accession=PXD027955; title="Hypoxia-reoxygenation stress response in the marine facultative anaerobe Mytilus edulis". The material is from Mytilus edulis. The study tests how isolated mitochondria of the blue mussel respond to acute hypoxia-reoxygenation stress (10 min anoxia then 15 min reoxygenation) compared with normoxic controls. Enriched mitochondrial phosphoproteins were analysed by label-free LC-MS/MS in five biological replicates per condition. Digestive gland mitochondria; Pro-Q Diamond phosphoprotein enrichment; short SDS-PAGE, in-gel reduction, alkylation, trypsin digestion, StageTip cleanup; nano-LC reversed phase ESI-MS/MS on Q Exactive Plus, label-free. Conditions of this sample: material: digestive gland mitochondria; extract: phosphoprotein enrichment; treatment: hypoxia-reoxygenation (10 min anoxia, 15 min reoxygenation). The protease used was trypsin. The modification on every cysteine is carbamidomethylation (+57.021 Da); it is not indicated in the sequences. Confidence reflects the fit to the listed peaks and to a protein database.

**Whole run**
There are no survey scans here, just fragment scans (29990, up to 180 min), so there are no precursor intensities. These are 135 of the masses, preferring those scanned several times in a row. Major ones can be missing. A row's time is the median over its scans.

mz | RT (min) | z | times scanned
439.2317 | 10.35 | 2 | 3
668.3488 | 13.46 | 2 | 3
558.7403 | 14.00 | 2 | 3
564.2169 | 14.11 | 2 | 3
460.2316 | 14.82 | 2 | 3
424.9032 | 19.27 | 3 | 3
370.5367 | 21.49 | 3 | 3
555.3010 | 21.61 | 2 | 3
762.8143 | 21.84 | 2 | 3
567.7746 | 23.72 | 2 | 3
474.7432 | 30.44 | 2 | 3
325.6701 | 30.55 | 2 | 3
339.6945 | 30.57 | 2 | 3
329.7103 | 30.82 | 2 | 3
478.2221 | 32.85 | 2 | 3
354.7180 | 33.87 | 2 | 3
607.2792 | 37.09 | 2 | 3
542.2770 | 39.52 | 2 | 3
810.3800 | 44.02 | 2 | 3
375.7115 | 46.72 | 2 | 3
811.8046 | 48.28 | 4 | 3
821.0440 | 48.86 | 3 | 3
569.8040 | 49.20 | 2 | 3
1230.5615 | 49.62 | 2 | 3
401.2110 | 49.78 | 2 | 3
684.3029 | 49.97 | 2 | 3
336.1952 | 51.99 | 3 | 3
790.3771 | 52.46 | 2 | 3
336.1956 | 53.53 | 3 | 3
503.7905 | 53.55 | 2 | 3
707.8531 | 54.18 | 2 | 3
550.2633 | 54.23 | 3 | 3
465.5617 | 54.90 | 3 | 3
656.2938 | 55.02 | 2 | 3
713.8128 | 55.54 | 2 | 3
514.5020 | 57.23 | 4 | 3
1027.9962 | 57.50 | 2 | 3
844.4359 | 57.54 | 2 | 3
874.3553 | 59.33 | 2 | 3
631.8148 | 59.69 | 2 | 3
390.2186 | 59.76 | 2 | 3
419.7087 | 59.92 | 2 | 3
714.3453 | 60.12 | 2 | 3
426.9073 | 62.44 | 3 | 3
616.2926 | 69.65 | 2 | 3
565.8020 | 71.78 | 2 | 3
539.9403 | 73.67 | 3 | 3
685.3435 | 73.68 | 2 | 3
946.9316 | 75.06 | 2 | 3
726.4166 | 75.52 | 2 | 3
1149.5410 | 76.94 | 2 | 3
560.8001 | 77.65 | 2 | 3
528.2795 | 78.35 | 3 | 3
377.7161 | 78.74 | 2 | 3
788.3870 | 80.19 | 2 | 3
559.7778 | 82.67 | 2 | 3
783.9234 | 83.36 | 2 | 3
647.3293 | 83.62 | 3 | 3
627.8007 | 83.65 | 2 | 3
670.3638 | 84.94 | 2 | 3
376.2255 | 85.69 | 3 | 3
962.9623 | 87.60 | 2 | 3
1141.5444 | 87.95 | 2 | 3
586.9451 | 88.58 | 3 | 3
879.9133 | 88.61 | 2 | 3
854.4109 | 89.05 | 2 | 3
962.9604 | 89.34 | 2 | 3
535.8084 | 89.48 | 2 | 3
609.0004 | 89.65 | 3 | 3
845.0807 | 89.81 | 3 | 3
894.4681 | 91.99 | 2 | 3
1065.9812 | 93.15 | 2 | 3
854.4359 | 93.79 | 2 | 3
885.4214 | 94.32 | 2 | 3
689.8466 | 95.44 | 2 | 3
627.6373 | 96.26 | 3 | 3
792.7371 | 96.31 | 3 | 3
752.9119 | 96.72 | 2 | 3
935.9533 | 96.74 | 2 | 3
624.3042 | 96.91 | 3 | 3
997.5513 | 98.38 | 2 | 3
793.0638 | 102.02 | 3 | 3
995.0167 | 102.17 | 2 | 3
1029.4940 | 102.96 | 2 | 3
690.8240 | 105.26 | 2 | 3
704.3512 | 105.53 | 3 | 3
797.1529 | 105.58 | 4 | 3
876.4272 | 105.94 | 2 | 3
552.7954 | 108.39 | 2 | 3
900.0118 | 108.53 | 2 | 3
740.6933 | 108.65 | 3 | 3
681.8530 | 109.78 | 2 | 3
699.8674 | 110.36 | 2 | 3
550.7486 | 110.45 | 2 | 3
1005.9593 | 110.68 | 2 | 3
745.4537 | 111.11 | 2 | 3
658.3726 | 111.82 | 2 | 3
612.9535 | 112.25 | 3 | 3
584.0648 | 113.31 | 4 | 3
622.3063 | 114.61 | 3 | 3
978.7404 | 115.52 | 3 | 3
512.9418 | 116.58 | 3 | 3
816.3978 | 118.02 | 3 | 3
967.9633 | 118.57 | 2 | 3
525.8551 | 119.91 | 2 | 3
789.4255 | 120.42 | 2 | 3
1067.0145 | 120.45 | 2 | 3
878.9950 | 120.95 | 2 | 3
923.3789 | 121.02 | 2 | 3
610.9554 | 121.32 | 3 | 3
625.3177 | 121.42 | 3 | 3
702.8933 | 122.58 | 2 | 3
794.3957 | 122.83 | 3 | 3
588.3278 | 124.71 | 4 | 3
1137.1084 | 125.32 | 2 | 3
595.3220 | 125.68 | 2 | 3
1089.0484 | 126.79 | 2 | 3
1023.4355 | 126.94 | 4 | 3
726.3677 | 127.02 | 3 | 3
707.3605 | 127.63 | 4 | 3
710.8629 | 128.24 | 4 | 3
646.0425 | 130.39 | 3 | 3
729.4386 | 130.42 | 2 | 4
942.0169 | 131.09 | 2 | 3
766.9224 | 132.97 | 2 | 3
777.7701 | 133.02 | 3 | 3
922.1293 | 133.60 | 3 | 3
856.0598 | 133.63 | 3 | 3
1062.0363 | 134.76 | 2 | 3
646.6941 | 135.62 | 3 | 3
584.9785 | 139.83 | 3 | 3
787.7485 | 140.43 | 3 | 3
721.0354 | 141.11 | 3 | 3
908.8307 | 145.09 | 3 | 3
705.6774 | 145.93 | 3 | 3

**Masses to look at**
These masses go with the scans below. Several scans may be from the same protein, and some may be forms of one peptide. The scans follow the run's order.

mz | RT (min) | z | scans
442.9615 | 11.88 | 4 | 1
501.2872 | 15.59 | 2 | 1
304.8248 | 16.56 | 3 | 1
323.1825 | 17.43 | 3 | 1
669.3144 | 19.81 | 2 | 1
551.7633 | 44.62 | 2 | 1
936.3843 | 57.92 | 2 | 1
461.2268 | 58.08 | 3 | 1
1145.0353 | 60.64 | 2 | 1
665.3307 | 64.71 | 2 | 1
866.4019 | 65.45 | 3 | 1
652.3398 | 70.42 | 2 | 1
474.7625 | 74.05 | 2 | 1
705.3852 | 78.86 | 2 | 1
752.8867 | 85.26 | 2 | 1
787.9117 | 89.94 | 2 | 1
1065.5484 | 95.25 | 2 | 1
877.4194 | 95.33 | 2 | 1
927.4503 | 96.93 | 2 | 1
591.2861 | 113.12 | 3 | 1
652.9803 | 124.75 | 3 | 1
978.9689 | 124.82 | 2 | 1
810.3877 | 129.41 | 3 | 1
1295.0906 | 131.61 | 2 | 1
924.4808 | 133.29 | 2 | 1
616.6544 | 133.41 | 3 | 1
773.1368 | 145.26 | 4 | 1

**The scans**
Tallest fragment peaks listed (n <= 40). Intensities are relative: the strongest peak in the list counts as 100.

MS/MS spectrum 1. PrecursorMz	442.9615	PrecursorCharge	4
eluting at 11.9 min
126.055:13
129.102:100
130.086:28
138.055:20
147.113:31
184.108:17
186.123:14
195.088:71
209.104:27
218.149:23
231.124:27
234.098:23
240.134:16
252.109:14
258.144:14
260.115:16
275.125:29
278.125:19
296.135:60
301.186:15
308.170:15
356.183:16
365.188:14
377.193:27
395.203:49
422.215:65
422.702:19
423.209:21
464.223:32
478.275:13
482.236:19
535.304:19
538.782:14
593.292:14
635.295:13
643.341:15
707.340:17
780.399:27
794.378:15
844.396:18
ID: HGTVSEEGKHNDLM[Oxidation]AK (99%)
Fragment ions:
147.113 → y1
218.149 → y2
365.188 → y3
593.292 → y5
707.340 → y6
844.396 → y7
422.702 → y7^2
195.088 → b2
296.135 → b3
395.203 → b4
482.236 → b5
129.102 → y1-H2O
130.086 → y1-NH3
301.186 → y3-CH4SO
231.124 → y4-NH3^2
643.341 → y6-CH4SO
780.399 → y7-CH4SO
635.295 → y11-H2O^2
278.125 → b3-H2O
377.193 → b4-H2O
464.223 → b5-H2O
186.123 → int GK
240.134 → int GTV-H2O
252.109 → int HN
258.144 → int GTV

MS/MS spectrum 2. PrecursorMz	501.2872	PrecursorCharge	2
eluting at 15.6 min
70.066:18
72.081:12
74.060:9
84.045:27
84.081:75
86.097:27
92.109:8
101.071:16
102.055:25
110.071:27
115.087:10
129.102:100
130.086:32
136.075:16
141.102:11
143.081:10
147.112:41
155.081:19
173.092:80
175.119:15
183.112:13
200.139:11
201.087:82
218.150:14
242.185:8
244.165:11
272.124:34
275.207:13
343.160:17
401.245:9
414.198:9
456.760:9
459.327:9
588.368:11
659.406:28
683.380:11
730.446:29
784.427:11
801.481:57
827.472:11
ID: AEAAAEALKK (99%)
Fragment ions:
147.112 → y1
275.207 → y2
459.327 → y4
588.368 → y5
659.406 → y6
730.446 → y7
801.481 → y8
401.245 → y8^2
201.087 → b2
272.124 → b3
343.160 → b4
414.198 → b5
129.102 → y1-H2O
130.086 → y1-NH3
456.760 → y9-H2O^2
173.092 → a2
115.087 → int AA-CO
143.081 → int AA
242.185 → int LK
84.045 → imm. E-H2O
84.081 → imm. K-NH3
86.097 → imm. L/I
102.055 → imm. E

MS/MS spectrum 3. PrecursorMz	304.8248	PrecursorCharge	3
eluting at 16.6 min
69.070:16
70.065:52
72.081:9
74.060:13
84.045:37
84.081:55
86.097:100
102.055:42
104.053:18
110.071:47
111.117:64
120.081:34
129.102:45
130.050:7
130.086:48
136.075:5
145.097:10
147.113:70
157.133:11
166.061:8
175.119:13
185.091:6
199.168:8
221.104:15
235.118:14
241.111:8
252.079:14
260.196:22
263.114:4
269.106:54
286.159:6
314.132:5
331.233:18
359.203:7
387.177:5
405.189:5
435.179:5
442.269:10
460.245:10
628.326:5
ID: MHPSEALK (99%)
Fragment ions:
147.113 → y1
74.060 → y1^2
260.196 → y2
331.233 → y3
269.106 → b2
129.102 → y1-H2O
130.086 → y1-NH3
442.269 → y4-H2O
435.179 → b4-H2O
241.111 → a2
185.091 → int PS
235.118 → int HP
314.132 → int PSE
70.065 → imm. P
84.045 → imm. E-H2O
84.081 → imm. K-NH3
86.097 → imm. L/I
102.055 → imm. E
104.053 → imm. M
110.071 → imm. H

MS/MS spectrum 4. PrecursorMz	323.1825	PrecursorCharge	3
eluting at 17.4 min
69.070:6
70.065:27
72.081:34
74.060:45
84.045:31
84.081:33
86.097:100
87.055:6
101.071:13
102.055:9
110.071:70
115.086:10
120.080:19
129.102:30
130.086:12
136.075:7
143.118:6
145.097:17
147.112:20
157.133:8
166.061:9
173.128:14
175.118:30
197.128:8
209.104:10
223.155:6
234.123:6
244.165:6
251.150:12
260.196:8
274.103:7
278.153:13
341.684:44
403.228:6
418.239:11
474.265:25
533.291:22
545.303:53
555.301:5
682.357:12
ID: TALHAAVER (99%)
Fragment ions:
175.118 → y1
403.228 → y3
474.265 → y4
545.303 → y5
682.357 → y6
341.684 → y6^2
74.060 → a1
145.097 → a2
209.104 → int HA
223.155 → int LH-CO
251.150 → int LH
72.081 → imm. V
84.045 → imm. E-H2O
86.097 → imm. L/I
102.055 → imm. E
110.071 → imm. H

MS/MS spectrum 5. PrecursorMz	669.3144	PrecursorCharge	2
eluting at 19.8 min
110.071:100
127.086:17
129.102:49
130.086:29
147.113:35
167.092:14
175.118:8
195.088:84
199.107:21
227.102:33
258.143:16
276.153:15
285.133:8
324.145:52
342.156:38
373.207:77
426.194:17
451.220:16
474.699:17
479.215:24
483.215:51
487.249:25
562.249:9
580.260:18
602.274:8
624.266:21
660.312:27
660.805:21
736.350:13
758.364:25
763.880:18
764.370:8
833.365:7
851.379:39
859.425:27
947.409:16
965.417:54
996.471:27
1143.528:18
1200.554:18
ID: HGFHTGVDNPEK (99%)
Fragment ions:
147.113 → y1
276.153 → y2
373.207 → y3
487.249 → y4
602.274 → y5
758.364 → y7
859.425 → y8
996.471 → y9
1143.528 → y10
1200.554 → y11
195.088 → b2
342.156 → b3
479.215 → b4
580.260 → b5
736.350 → b7
851.379 → b8
426.194 → b8^2
965.417 → b9
483.215 → b9^2
129.102 → y1-H2O
130.086 → y1-NH3
258.143 → y2-H2O
324.145 → b3-H2O
562.249 → b5-H2O
833.365 → b8-H2O
947.409 → b9-H2O
474.699 → b9-NH3^2
167.092 → a2
451.220 → a4
660.312 → precursor-H2O^2
660.805 → precursor-NH3^2
199.107 → int PE-CO
227.102 → int PE
285.133 → int FH
110.071 → imm. H

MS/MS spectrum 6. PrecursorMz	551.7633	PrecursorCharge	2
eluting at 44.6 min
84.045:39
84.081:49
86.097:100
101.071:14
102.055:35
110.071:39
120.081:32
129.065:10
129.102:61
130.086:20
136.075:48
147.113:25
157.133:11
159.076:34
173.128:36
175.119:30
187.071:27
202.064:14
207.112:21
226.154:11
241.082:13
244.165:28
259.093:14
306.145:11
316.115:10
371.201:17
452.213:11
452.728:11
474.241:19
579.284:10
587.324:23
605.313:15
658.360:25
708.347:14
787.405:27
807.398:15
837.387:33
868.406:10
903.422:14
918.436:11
ID: AYAAFESTSR (35%); or ADCIGLNDPK (15%)
More than one peptide fits the precursor and some of the fragments.
Fragment ions for the leading candidate:
175.119 → y1
579.284 → y5
868.406 → y8
306.145 → b3
207.112 → a2
84.045 → imm. E-H2O
102.055 → imm. E
120.081 → imm. F
136.075 → imm. Y

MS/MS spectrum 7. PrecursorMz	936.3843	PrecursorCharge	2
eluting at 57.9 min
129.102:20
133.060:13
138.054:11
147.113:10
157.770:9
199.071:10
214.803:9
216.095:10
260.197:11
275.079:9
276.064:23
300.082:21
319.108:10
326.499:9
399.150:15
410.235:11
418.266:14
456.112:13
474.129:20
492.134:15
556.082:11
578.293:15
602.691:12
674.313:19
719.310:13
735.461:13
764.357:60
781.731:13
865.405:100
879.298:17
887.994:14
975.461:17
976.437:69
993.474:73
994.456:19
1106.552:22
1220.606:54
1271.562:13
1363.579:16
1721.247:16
ID: DCDTCNIQTGECSAIK (99%)
Fragment ions:
147.113 → y1
260.197 → y2
418.266 → y4
578.293 → y5
764.357 → y7
865.405 → y8
993.474 → y9
1106.552 → y10
1220.606 → y11
276.064 → b2
492.134 → b4
879.298 → b7
129.102 → y1-H2O
975.461 → y9-H2O
976.437 → y9-NH3
1363.579 → y12-NH3
474.129 → b4-H2O
275.079 → int CN
319.108 → int CSA

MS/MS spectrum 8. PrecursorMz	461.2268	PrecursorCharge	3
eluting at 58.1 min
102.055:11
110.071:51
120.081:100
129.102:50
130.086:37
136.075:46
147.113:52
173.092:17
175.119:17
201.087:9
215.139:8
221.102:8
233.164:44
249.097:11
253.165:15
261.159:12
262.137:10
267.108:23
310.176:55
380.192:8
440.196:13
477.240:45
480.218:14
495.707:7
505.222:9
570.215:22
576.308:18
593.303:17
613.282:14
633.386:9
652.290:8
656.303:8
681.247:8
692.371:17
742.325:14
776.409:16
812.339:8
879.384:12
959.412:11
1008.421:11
ID: IFLEHESTDYK (99%)
Fragment ions:
147.113 → y1
310.176 → y2
613.282 → y5
742.325 → y6
879.384 → y7
440.196 → y7^2
1008.421 → y8
261.159 → b2
129.102 → y1-H2O
130.086 → y1-NH3
495.707 → y8-H2O^2
233.164 → a2
249.097 → int EH-H2O
267.108 → int EH
380.192 → int LEH
102.055 → imm. E
110.071 → imm. H
120.081 → imm. F
136.075 → imm. Y

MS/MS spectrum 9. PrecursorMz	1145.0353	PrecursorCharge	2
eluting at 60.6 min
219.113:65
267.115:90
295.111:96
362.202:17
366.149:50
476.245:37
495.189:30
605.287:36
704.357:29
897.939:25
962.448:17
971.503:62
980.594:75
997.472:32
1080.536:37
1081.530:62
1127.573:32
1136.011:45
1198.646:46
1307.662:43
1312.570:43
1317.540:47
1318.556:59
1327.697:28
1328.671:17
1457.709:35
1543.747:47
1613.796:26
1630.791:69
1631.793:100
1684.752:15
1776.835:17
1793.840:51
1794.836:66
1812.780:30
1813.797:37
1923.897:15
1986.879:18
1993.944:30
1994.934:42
ID: YMAEYSSEEARPGIVENSQK at M+1 (90%)
Fragment ions:
362.202 → y3
476.245 → y4
605.287 → y5
704.357 → y6
971.503 → y9
1198.646 → y11
1327.697 → y12
1543.747 → y14
1630.791 → y15
1793.840 → y16
1993.944 → y18
997.472 → y18^2
295.111 → b2
366.149 → b3
495.189 → b4
1317.540 → b11
1812.780 → b16
1613.796 → y15-NH3
1776.835 → y16-NH3
267.115 → a2
1136.011 → precursor-NH3^2
1631.793 → y15+i
1794.836 → y16+i
1813.797 → b16+i
1994.934 → y18+i

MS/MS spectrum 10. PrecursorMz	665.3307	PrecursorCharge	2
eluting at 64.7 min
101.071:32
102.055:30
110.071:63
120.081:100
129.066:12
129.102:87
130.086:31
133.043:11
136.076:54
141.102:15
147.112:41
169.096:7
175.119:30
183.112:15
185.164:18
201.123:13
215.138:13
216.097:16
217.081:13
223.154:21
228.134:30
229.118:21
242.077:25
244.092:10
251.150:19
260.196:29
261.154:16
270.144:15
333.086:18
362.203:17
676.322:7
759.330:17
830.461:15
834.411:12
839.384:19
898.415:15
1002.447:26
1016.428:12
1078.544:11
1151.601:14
ID: none found

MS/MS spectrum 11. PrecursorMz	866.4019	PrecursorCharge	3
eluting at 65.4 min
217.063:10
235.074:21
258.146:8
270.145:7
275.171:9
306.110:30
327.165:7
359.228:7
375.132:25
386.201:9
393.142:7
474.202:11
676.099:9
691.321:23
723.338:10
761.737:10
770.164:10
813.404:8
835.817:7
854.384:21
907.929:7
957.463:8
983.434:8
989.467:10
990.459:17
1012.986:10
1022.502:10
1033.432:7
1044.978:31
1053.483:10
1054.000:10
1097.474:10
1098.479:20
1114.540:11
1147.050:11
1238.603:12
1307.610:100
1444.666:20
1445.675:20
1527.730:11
ID: SAM[Oxidation]SVQSSLVM[Oxidation]HPINEYGTEEQK (95%)
Fragment ions:
275.171 → y2
691.321 → y6
854.384 → y7
983.434 → y8
1097.474 → y9
1307.610 → y11
1444.666 → y12
989.467 → y17^2
1053.483 → y18^2
306.110 → b3
393.142 → b4
258.146 → y2-NH3
386.201 → y3-H2O
957.463 → y17-CH4SO^2
1044.978 → y18-NH3^2
375.132 → b4-H2O
474.202 → b5-H2O
217.063 → int M[Oxidation]S-H2O
235.074 → int M[Oxidation]S
1445.675 → y12+i

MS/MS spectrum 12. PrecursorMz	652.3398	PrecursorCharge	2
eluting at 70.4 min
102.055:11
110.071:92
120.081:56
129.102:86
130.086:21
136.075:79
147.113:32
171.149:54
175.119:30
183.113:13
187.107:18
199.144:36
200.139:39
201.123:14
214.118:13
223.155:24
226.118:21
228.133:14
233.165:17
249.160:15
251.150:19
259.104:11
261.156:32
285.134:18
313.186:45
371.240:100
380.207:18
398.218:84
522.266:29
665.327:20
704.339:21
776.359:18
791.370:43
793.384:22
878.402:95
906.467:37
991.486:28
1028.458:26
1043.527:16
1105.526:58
ID: VVNLSSSMDPVR (99%)
Fragment ions:
175.119 → y1
371.240 → y3
704.339 → y6
791.370 → y7
878.402 → y8
991.486 → y9
1105.526 → y10
199.144 → b2
313.186 → b3
171.149 → a2

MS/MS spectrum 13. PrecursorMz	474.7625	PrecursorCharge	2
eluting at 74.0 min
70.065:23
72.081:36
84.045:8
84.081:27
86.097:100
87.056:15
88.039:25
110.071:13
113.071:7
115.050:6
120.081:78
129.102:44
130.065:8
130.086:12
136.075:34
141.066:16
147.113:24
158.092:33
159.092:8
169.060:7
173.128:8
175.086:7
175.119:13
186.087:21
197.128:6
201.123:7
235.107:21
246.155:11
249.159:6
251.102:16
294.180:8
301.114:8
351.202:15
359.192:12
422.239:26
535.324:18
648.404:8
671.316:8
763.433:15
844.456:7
ID: NADIIAGFK (99%)
Fragment ions:
147.113 → y1
294.180 → y2
351.202 → y3
422.239 → y4
535.324 → y5
648.404 → y6
763.433 → y7
186.087 → b2
301.114 → b3
129.102 → y1-H2O
130.086 → y1-NH3
169.060 → b2-NH3
87.056 → a1
158.092 → a2
84.081 → imm. K-NH3
86.097 → imm. L/I
88.039 → imm. D
120.081 → imm. F

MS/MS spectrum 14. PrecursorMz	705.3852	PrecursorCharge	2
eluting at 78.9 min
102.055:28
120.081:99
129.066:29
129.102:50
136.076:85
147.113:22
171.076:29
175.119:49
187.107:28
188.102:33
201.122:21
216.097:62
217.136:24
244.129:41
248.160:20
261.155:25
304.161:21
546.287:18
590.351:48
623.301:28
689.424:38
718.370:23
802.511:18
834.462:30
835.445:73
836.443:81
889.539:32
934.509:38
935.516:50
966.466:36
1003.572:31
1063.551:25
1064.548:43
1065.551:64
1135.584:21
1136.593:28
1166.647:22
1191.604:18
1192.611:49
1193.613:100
ID: SGVYNSLVTLQTK (99%)
Fragment ions:
147.113 → y1
248.160 → y2
590.351 → y5
689.424 → y6
802.511 → y7
889.539 → y8
1003.572 → y9
1166.647 → y10
244.129 → b3
129.102 → y1-H2O
136.076 → imm. Y

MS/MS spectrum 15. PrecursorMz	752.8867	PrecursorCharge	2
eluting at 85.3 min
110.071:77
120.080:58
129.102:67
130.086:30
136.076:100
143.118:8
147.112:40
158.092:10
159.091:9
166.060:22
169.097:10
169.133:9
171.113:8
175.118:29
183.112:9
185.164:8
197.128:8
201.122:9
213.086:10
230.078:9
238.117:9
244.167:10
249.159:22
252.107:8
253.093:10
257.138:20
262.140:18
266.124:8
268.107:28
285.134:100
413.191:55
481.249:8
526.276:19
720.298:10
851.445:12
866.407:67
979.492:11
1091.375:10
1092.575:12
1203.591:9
ID: FHQLLPASMAFDK (99%)
Fragment ions:
147.112 → y1
262.140 → y2
866.407 → y8
979.492 → y9
1092.575 → y10
285.134 → b2
413.191 → b3
526.276 → b4
129.102 → y1-H2O
130.086 → y1-NH3
481.249 → y9-H2O^2
257.138 → a2
169.097 → int PA
266.124 → int HQ
110.071 → imm. H
120.080 → imm. F

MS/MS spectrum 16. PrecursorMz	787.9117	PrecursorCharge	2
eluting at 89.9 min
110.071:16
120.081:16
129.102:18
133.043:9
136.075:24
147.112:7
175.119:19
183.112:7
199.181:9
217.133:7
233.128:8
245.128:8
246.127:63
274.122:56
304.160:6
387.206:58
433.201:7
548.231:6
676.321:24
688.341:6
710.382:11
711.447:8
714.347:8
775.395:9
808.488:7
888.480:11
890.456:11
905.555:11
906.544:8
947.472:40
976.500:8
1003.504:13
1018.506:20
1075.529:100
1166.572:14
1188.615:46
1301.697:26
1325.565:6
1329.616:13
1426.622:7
ID: CLLLGAGTLGCNVAR (99%)
Fragment ions:
175.119 → y1
676.321 → y6
890.456 → y8
947.472 → y9
1018.506 → y10
1075.529 → y11
1188.615 → y12
1301.697 → y13
274.122 → b2
387.206 → b3
133.043 → a1
246.127 → a2

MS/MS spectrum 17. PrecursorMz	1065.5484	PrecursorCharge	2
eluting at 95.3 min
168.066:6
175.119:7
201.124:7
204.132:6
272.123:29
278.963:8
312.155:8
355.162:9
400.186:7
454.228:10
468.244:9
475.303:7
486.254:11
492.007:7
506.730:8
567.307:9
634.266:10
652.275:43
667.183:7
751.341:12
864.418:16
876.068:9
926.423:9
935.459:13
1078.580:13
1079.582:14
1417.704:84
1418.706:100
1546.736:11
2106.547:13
ID: GVDLTVQPGQTVALVGSSGCGK (90%)
Fragment ions:
204.132 → y2
652.275 → y7
751.341 → y8
864.418 → y9
935.459 → y10
1417.704 → y15
272.123 → b3
486.254 → b5
634.266 → y7-H2O
468.244 → b5-H2O
567.307 → b6-H2O
201.124 → int TV
1418.706 → y15+i

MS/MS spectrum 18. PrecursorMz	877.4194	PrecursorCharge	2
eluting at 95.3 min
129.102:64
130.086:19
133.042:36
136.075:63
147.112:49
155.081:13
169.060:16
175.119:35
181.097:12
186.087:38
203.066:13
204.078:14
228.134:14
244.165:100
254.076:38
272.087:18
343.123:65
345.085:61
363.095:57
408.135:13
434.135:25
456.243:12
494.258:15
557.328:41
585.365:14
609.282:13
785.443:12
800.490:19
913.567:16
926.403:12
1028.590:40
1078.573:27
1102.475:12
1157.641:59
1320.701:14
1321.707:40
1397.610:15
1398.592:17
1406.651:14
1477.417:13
ID: DSCAYEDISKLDLPK (99%)
Fragment ions:
147.112 → y1
244.165 → y2
585.365 → y5
800.490 → y7
913.567 → y8
1028.590 → y9
1157.641 → y10
1320.701 → y11
203.066 → b2
363.095 → b3
434.135 → b4
1397.610 → b12
129.102 → y1-H2O
130.086 → y1-NH3
345.085 → b3-H2O
133.042 → imm. C(cam)
136.075 → imm. Y

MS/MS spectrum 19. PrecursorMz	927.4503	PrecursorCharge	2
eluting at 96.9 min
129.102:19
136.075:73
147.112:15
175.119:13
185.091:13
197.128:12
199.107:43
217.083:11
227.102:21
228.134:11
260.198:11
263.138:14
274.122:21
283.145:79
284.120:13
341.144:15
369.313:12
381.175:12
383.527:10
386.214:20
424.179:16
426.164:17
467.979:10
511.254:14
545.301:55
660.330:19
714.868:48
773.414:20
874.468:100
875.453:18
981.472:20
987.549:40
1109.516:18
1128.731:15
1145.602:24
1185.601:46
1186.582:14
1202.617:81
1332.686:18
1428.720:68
ID: FYDPEGGTITLDGNNLK (99%)
Fragment ions:
147.112 → y1
260.198 → y2
545.301 → y5
660.330 → y6
773.414 → y7
874.468 → y8
987.549 → y9
1145.602 → y11
1202.617 → y12
1428.720 → y14
714.868 → y14^2
426.164 → b3
129.102 → y1-H2O
1185.601 → y12-NH3
283.145 → a2
199.107 → int PE-CO
227.102 → int PE
228.134 → int NL
284.120 → int PEG
341.144 → int PEGG
136.075 → imm. Y

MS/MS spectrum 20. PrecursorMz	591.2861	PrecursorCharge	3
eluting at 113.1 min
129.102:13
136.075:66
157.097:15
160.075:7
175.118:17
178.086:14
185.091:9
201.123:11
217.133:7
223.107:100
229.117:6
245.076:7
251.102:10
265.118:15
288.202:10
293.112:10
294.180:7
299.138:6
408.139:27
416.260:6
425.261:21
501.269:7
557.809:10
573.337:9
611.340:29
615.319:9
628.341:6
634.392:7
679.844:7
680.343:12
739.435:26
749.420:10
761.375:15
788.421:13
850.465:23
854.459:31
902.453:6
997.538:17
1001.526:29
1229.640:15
ID: SYYEDLFDKWHIR (99%)
Fragment ions:
175.118 → y1
288.202 → y2
425.261 → y3
611.340 → y4
739.435 → y5
854.459 → y6
1001.526 → y7
501.269 → y7^2
557.809 → y8^2
1229.640 → y9
615.319 → y9^2
679.844 → y10^2
761.375 → y11^2
251.102 → b2
223.107 → a2
201.123 → int DL-CO
229.117 → int DL
245.076 → int ED
265.118 → int YE-CO
293.112 → int YE
408.139 → int YED
136.075 → imm. Y

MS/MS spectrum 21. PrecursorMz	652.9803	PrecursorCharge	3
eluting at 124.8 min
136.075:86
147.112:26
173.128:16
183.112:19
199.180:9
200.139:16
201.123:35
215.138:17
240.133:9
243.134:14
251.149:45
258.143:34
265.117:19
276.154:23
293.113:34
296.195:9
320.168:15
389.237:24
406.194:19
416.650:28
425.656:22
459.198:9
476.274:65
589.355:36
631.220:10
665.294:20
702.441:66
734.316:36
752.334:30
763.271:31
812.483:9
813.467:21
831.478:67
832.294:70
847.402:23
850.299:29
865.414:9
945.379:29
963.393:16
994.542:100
ID: HLS[Phospho]SSGNSLYELLSLEK (45%); or HLSS[Phospho]SGNSLYELLSLEK (35%); or HLSSS[Phospho]GNSLYELLSLEK (15%)
Same sequence; the site is what is uncertain.
Fragment ions for the leading candidate:
147.112 → y1
276.154 → y2
389.237 → y3
476.274 → y4
589.355 → y5
702.441 → y6
831.478 → y7
994.542 → y8
251.149 → b2
763.271 → b7
850.299 → b8
425.656 → b8^2
963.393 → b9
258.143 → y2-H2O
813.467 → y7-H2O
320.168 → b3-H3PO4
631.220 → b6-H2O
665.294 → b7-H3PO4
752.334 → b8-H3PO4
832.294 → b8-H2O
416.650 → b8-H2O^2
865.414 → b9-H3PO4
945.379 → b9-H2O
173.128 → int SL-CO
183.112 → int SL-H2O
201.123 → int SL
215.138 → int EL-CO
243.134 → int EL
265.117 → int YE-CO
293.113 → int YE
406.194 → int LYE
136.075 → imm. Y

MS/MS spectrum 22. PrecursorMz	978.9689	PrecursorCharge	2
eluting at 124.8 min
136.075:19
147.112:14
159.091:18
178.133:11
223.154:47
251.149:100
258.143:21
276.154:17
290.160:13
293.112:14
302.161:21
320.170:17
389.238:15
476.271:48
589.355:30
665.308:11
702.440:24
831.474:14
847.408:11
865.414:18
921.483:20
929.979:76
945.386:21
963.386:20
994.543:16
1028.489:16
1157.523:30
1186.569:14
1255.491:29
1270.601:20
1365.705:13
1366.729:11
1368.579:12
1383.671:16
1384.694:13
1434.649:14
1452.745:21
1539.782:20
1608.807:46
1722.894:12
ID: HLS[Phospho]SSGNSLYELLSLEK (80%); or HLSS[Phospho]SGNSLYELLSLEK (15%)
Same sequence; the site is what is uncertain.
Fragment ions for the leading candidate:
147.112 → y1
276.154 → y2
389.238 → y3
476.271 → y4
589.355 → y5
702.440 → y6
831.474 → y7
994.543 → y8
1365.705 → y12
1452.745 → y13
1539.782 → y14
251.149 → b2
963.386 → b9
1255.491 → b11
1368.579 → b12
258.143 → y2-H2O
1608.807 → y15-H3PO4
320.170 → b3-H3PO4
665.308 → b7-H3PO4
865.414 → b9-H3PO4
945.386 → b9-H2O
1028.489 → b10-H3PO4
1157.523 → b11-H3PO4
1270.601 → b12-H3PO4
1383.671 → b13-H3PO4
223.154 → a2
929.979 → precursor-H3PO4^2
293.112 → int YE
136.075 → imm. Y

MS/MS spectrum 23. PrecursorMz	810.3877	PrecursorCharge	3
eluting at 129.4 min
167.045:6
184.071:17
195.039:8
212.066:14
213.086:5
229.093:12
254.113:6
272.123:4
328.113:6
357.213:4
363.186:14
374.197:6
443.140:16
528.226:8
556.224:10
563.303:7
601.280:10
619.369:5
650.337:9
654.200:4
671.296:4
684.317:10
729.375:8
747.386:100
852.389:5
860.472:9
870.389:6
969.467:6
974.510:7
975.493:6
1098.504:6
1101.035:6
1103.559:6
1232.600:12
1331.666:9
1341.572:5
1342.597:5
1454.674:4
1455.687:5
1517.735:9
ID: NNPDDDLKWVEENIPSSITDK (99%)
Fragment ions:
363.186 → y3
563.303 → y5
650.337 → y6
747.386 → y7
374.197 → y7^2
860.472 → y8
974.510 → y9
1103.559 → y10
1232.600 → y11
1331.666 → y12
1517.735 → y13
1101.035 → y19^2
229.093 → b2
729.375 → y7-H2O
212.066 → b2-NH3
654.200 → b6-NH3
213.086 → int PD
254.113 → int PSS-H2O
272.123 → int PSS
328.113 → int PDD
357.213 → int DLK
443.140 → int PDDD
556.224 → int PDDDL
601.280 → int PSSITD
684.317 → int PDDDLK

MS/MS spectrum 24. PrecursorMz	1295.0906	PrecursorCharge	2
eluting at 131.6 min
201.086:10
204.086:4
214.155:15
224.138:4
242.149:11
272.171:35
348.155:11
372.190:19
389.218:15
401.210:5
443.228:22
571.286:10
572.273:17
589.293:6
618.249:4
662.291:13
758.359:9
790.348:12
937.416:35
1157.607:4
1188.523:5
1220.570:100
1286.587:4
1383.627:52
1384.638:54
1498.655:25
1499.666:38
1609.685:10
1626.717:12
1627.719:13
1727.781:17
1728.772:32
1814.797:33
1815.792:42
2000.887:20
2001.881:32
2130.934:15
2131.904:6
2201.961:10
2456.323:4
ID: not identified

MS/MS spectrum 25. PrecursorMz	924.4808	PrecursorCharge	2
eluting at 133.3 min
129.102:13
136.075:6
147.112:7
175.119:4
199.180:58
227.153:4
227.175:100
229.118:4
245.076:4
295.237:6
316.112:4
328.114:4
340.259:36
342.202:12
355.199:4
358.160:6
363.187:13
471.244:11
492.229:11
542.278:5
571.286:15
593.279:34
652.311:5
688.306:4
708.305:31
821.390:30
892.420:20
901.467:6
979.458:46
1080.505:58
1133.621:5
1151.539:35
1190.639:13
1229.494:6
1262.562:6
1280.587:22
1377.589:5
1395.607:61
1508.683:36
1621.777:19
ID: ILLLDEATSALDTESEK (99%)
Fragment ions:
147.112 → y1
363.187 → y3
492.229 → y4
593.279 → y5
708.305 → y6
821.390 → y7
892.420 → y8
979.458 → y9
1080.505 → y10
1151.539 → y11
1280.587 → y12
1395.607 → y13
1508.683 → y14
1621.777 → y15
227.175 → b2
340.259 → b3
129.102 → y1-H2O
1262.562 → y12-H2O
1377.589 → y13-H2O
199.180 → a2
229.118 → int LD
245.076 → int DE
316.112 → int DEA
342.202 → int LLD
358.160 → int LDE
471.244 → int LLDE

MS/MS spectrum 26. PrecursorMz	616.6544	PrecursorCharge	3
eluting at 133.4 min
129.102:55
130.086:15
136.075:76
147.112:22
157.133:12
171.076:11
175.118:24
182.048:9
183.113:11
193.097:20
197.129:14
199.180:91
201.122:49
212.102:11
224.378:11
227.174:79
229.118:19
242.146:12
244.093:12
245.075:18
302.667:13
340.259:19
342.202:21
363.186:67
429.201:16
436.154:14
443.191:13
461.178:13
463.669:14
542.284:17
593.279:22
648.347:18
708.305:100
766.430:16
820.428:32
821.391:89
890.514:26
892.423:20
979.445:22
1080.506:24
The same neutral mass as scan 25, in a different charge state and at about the same time. The peaks in common include that scan's y1, y3, y5, y6, y7, y8, y9 and y10.
ID: ILLLDEATSALDTESEK (99%)
Fragment ions:
147.112 → y1
363.186 → y3
593.279 → y5
708.305 → y6
821.391 → y7
892.423 → y8
979.445 → y9
1080.506 → y10
227.174 → b2
340.259 → b3
129.102 → y1-H2O
130.086 → y1-NH3
199.180 → a2
201.122 → int LD-CO
229.118 → int LD
245.075 → int DE
342.202 → int LLD

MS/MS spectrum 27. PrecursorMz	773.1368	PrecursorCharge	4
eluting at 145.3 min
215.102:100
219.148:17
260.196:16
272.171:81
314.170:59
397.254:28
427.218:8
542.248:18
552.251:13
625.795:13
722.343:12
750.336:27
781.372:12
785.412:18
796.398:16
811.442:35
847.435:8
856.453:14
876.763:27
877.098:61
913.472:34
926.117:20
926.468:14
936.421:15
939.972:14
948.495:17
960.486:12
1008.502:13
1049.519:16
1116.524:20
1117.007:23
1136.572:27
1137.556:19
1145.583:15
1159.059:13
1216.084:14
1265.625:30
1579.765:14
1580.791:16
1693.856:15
ID: DVVFPTIDDAHWLSNIESTHWLDHIK at M+1 (99%)
Fragment ions:
260.196 → y2
397.254 → y3
811.442 → y6
948.495 → y7
1136.572 → y9
1265.625 → y10
1579.765 → y13
939.972 → y15^2
1008.502 → y16^2
1159.059 → y19^2
876.763 → y22^3
215.102 → b2
314.170 → b3
427.218 → int PTID
552.251 → int HWLD
877.098 → y22^3+i

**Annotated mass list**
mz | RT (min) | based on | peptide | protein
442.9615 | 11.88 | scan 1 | HGTVSEEGKHNDLM[Oxidation]AK | ABCB1 (A0A8S3TG91)
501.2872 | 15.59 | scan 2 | AEAAAEALKK | Ubiquitin-like modifier-activating enzyme ATG7 (A0A8S3S9Q4)
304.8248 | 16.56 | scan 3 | MHPSEALK | TROVE2 (A0A8S3SZ51)
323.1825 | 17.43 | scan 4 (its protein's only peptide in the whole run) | TALHAAVER | Uncharacterized protein (A0A8S3QH66) (rests on one peptide)
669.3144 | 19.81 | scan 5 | HGFHTGVDNPEK | Ubiquitin-like modifier-activating enzyme ATG7 (A0A8S3S9Q4)
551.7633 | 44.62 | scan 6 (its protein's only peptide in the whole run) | AYAAFESTSR (only a guess) | DDHD1 (A0A8S3VJ77), if the peptide is right (rests on one peptide)
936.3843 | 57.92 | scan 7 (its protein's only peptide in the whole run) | DCDTCNIQTGECSAIK | MEGF10_11 (A0A8S3SE38) (rests on one peptide)
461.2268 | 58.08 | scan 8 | IFLEHESTDYK | Thiaminase-2/PQQC domain-containing protein (A0A8S3VBT5)
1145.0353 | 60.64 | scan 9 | YMAEYSSEEARPGIVENSQK at M+1 | YWHAB_Q_Z (A0A8S3TGS3)
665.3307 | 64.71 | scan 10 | unlabelled | -
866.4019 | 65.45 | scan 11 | SAM[Oxidation]SVQSSLVM[Oxidation]HPINEYGTEEQK | glutaryl-CoA dehydrogenase (ETF) (A0A8S3SK48)
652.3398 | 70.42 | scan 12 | VVNLSSSMDPVR | Ubiquitin-like modifier-activating enzyme ATG7 (A0A8S3S9Q4)
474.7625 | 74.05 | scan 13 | NADIIAGFK | ABCB1 (A0A8S3TG91)
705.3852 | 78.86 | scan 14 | SGVYNSLVTLQTK | ABCB1 (A0A8S3TG91)
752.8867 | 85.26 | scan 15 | FHQLLPASMAFDK | Ubiquitin-like modifier-activating enzyme ATG7 (A0A8S3S9Q4)
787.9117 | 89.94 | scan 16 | CLLLGAGTLGCNVAR | Ubiquitin-like modifier-activating enzyme ATG7 (A0A8S3S9Q4)
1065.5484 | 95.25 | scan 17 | GVDLTVQPGQTVALVGSSGCGK | ABCB1 (A0A8S3TG91)
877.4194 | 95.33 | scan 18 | DSCAYEDISKLDLPK | Large ribosomal subunit protein mL50 (A0A8S3PTT0)
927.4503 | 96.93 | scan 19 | FYDPEGGTITLDGNNLK | ABCB1 (A0A8S3TG91)
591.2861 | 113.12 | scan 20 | SYYEDLFDKWHIR | Thiaminase-2/PQQC domain-containing protein (A0A8S3VBT5)
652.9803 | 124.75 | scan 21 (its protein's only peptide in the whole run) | HLS[Phospho]SSGNSLYELLSLEK (site uncertain) | DNAJC5 (A0A8S3RV80) (rests on one peptide)
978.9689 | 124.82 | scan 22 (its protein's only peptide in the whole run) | HLS[Phospho]SSGNSLYELLSLEK (site uncertain) | DNAJC5 (A0A8S3RV80) (rests on one peptide)
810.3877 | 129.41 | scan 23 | NNPDDDLKWVEENIPSSITDK | Transmembrane protein 87B,Transmembrane protein 87A (A0A8S3V881)
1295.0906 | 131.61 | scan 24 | unlabelled | -
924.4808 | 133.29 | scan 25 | ILLLDEATSALDTESEK | ABCB1 (A0A8S3TG91)
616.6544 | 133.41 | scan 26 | ILLLDEATSALDTESEK | ABCB1 (A0A8S3TG91)
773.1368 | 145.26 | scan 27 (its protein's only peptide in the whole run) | DVVFPTIDDAHWLSNIESTHWLDHIK at M+1 | MTMR1_2 (A0A8S3QFX8) (rests on one peptide)

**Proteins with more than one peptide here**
- Scans 1, 13, 14, 17, 19, 25 and 26: 6 peptides of ABCB1 (MEDL_43355, A0A8S3TG91). These scans cover residues 492-513, 523-539, 674-682, 699-711, 1279-1295 and 1331-1346 of its 1361 residues.
- Scans 2, 5, 12, 15 and 16: 5 peptides of Ubiquitin-like modifier-activating enzyme ATG7 (MEDL_31992, A0A8S3S9Q4). These scans cover residues 143-154, 185-199, 241-250, 335-346 and 448-460 of its 523 residues.
- Scans 8 and 20: 2 peptides of Thiaminase-2/PQQC domain-containing protein (MEDL_62801, A0A8S3VBT5). These scans cover residues 98-121 of its 235 residues.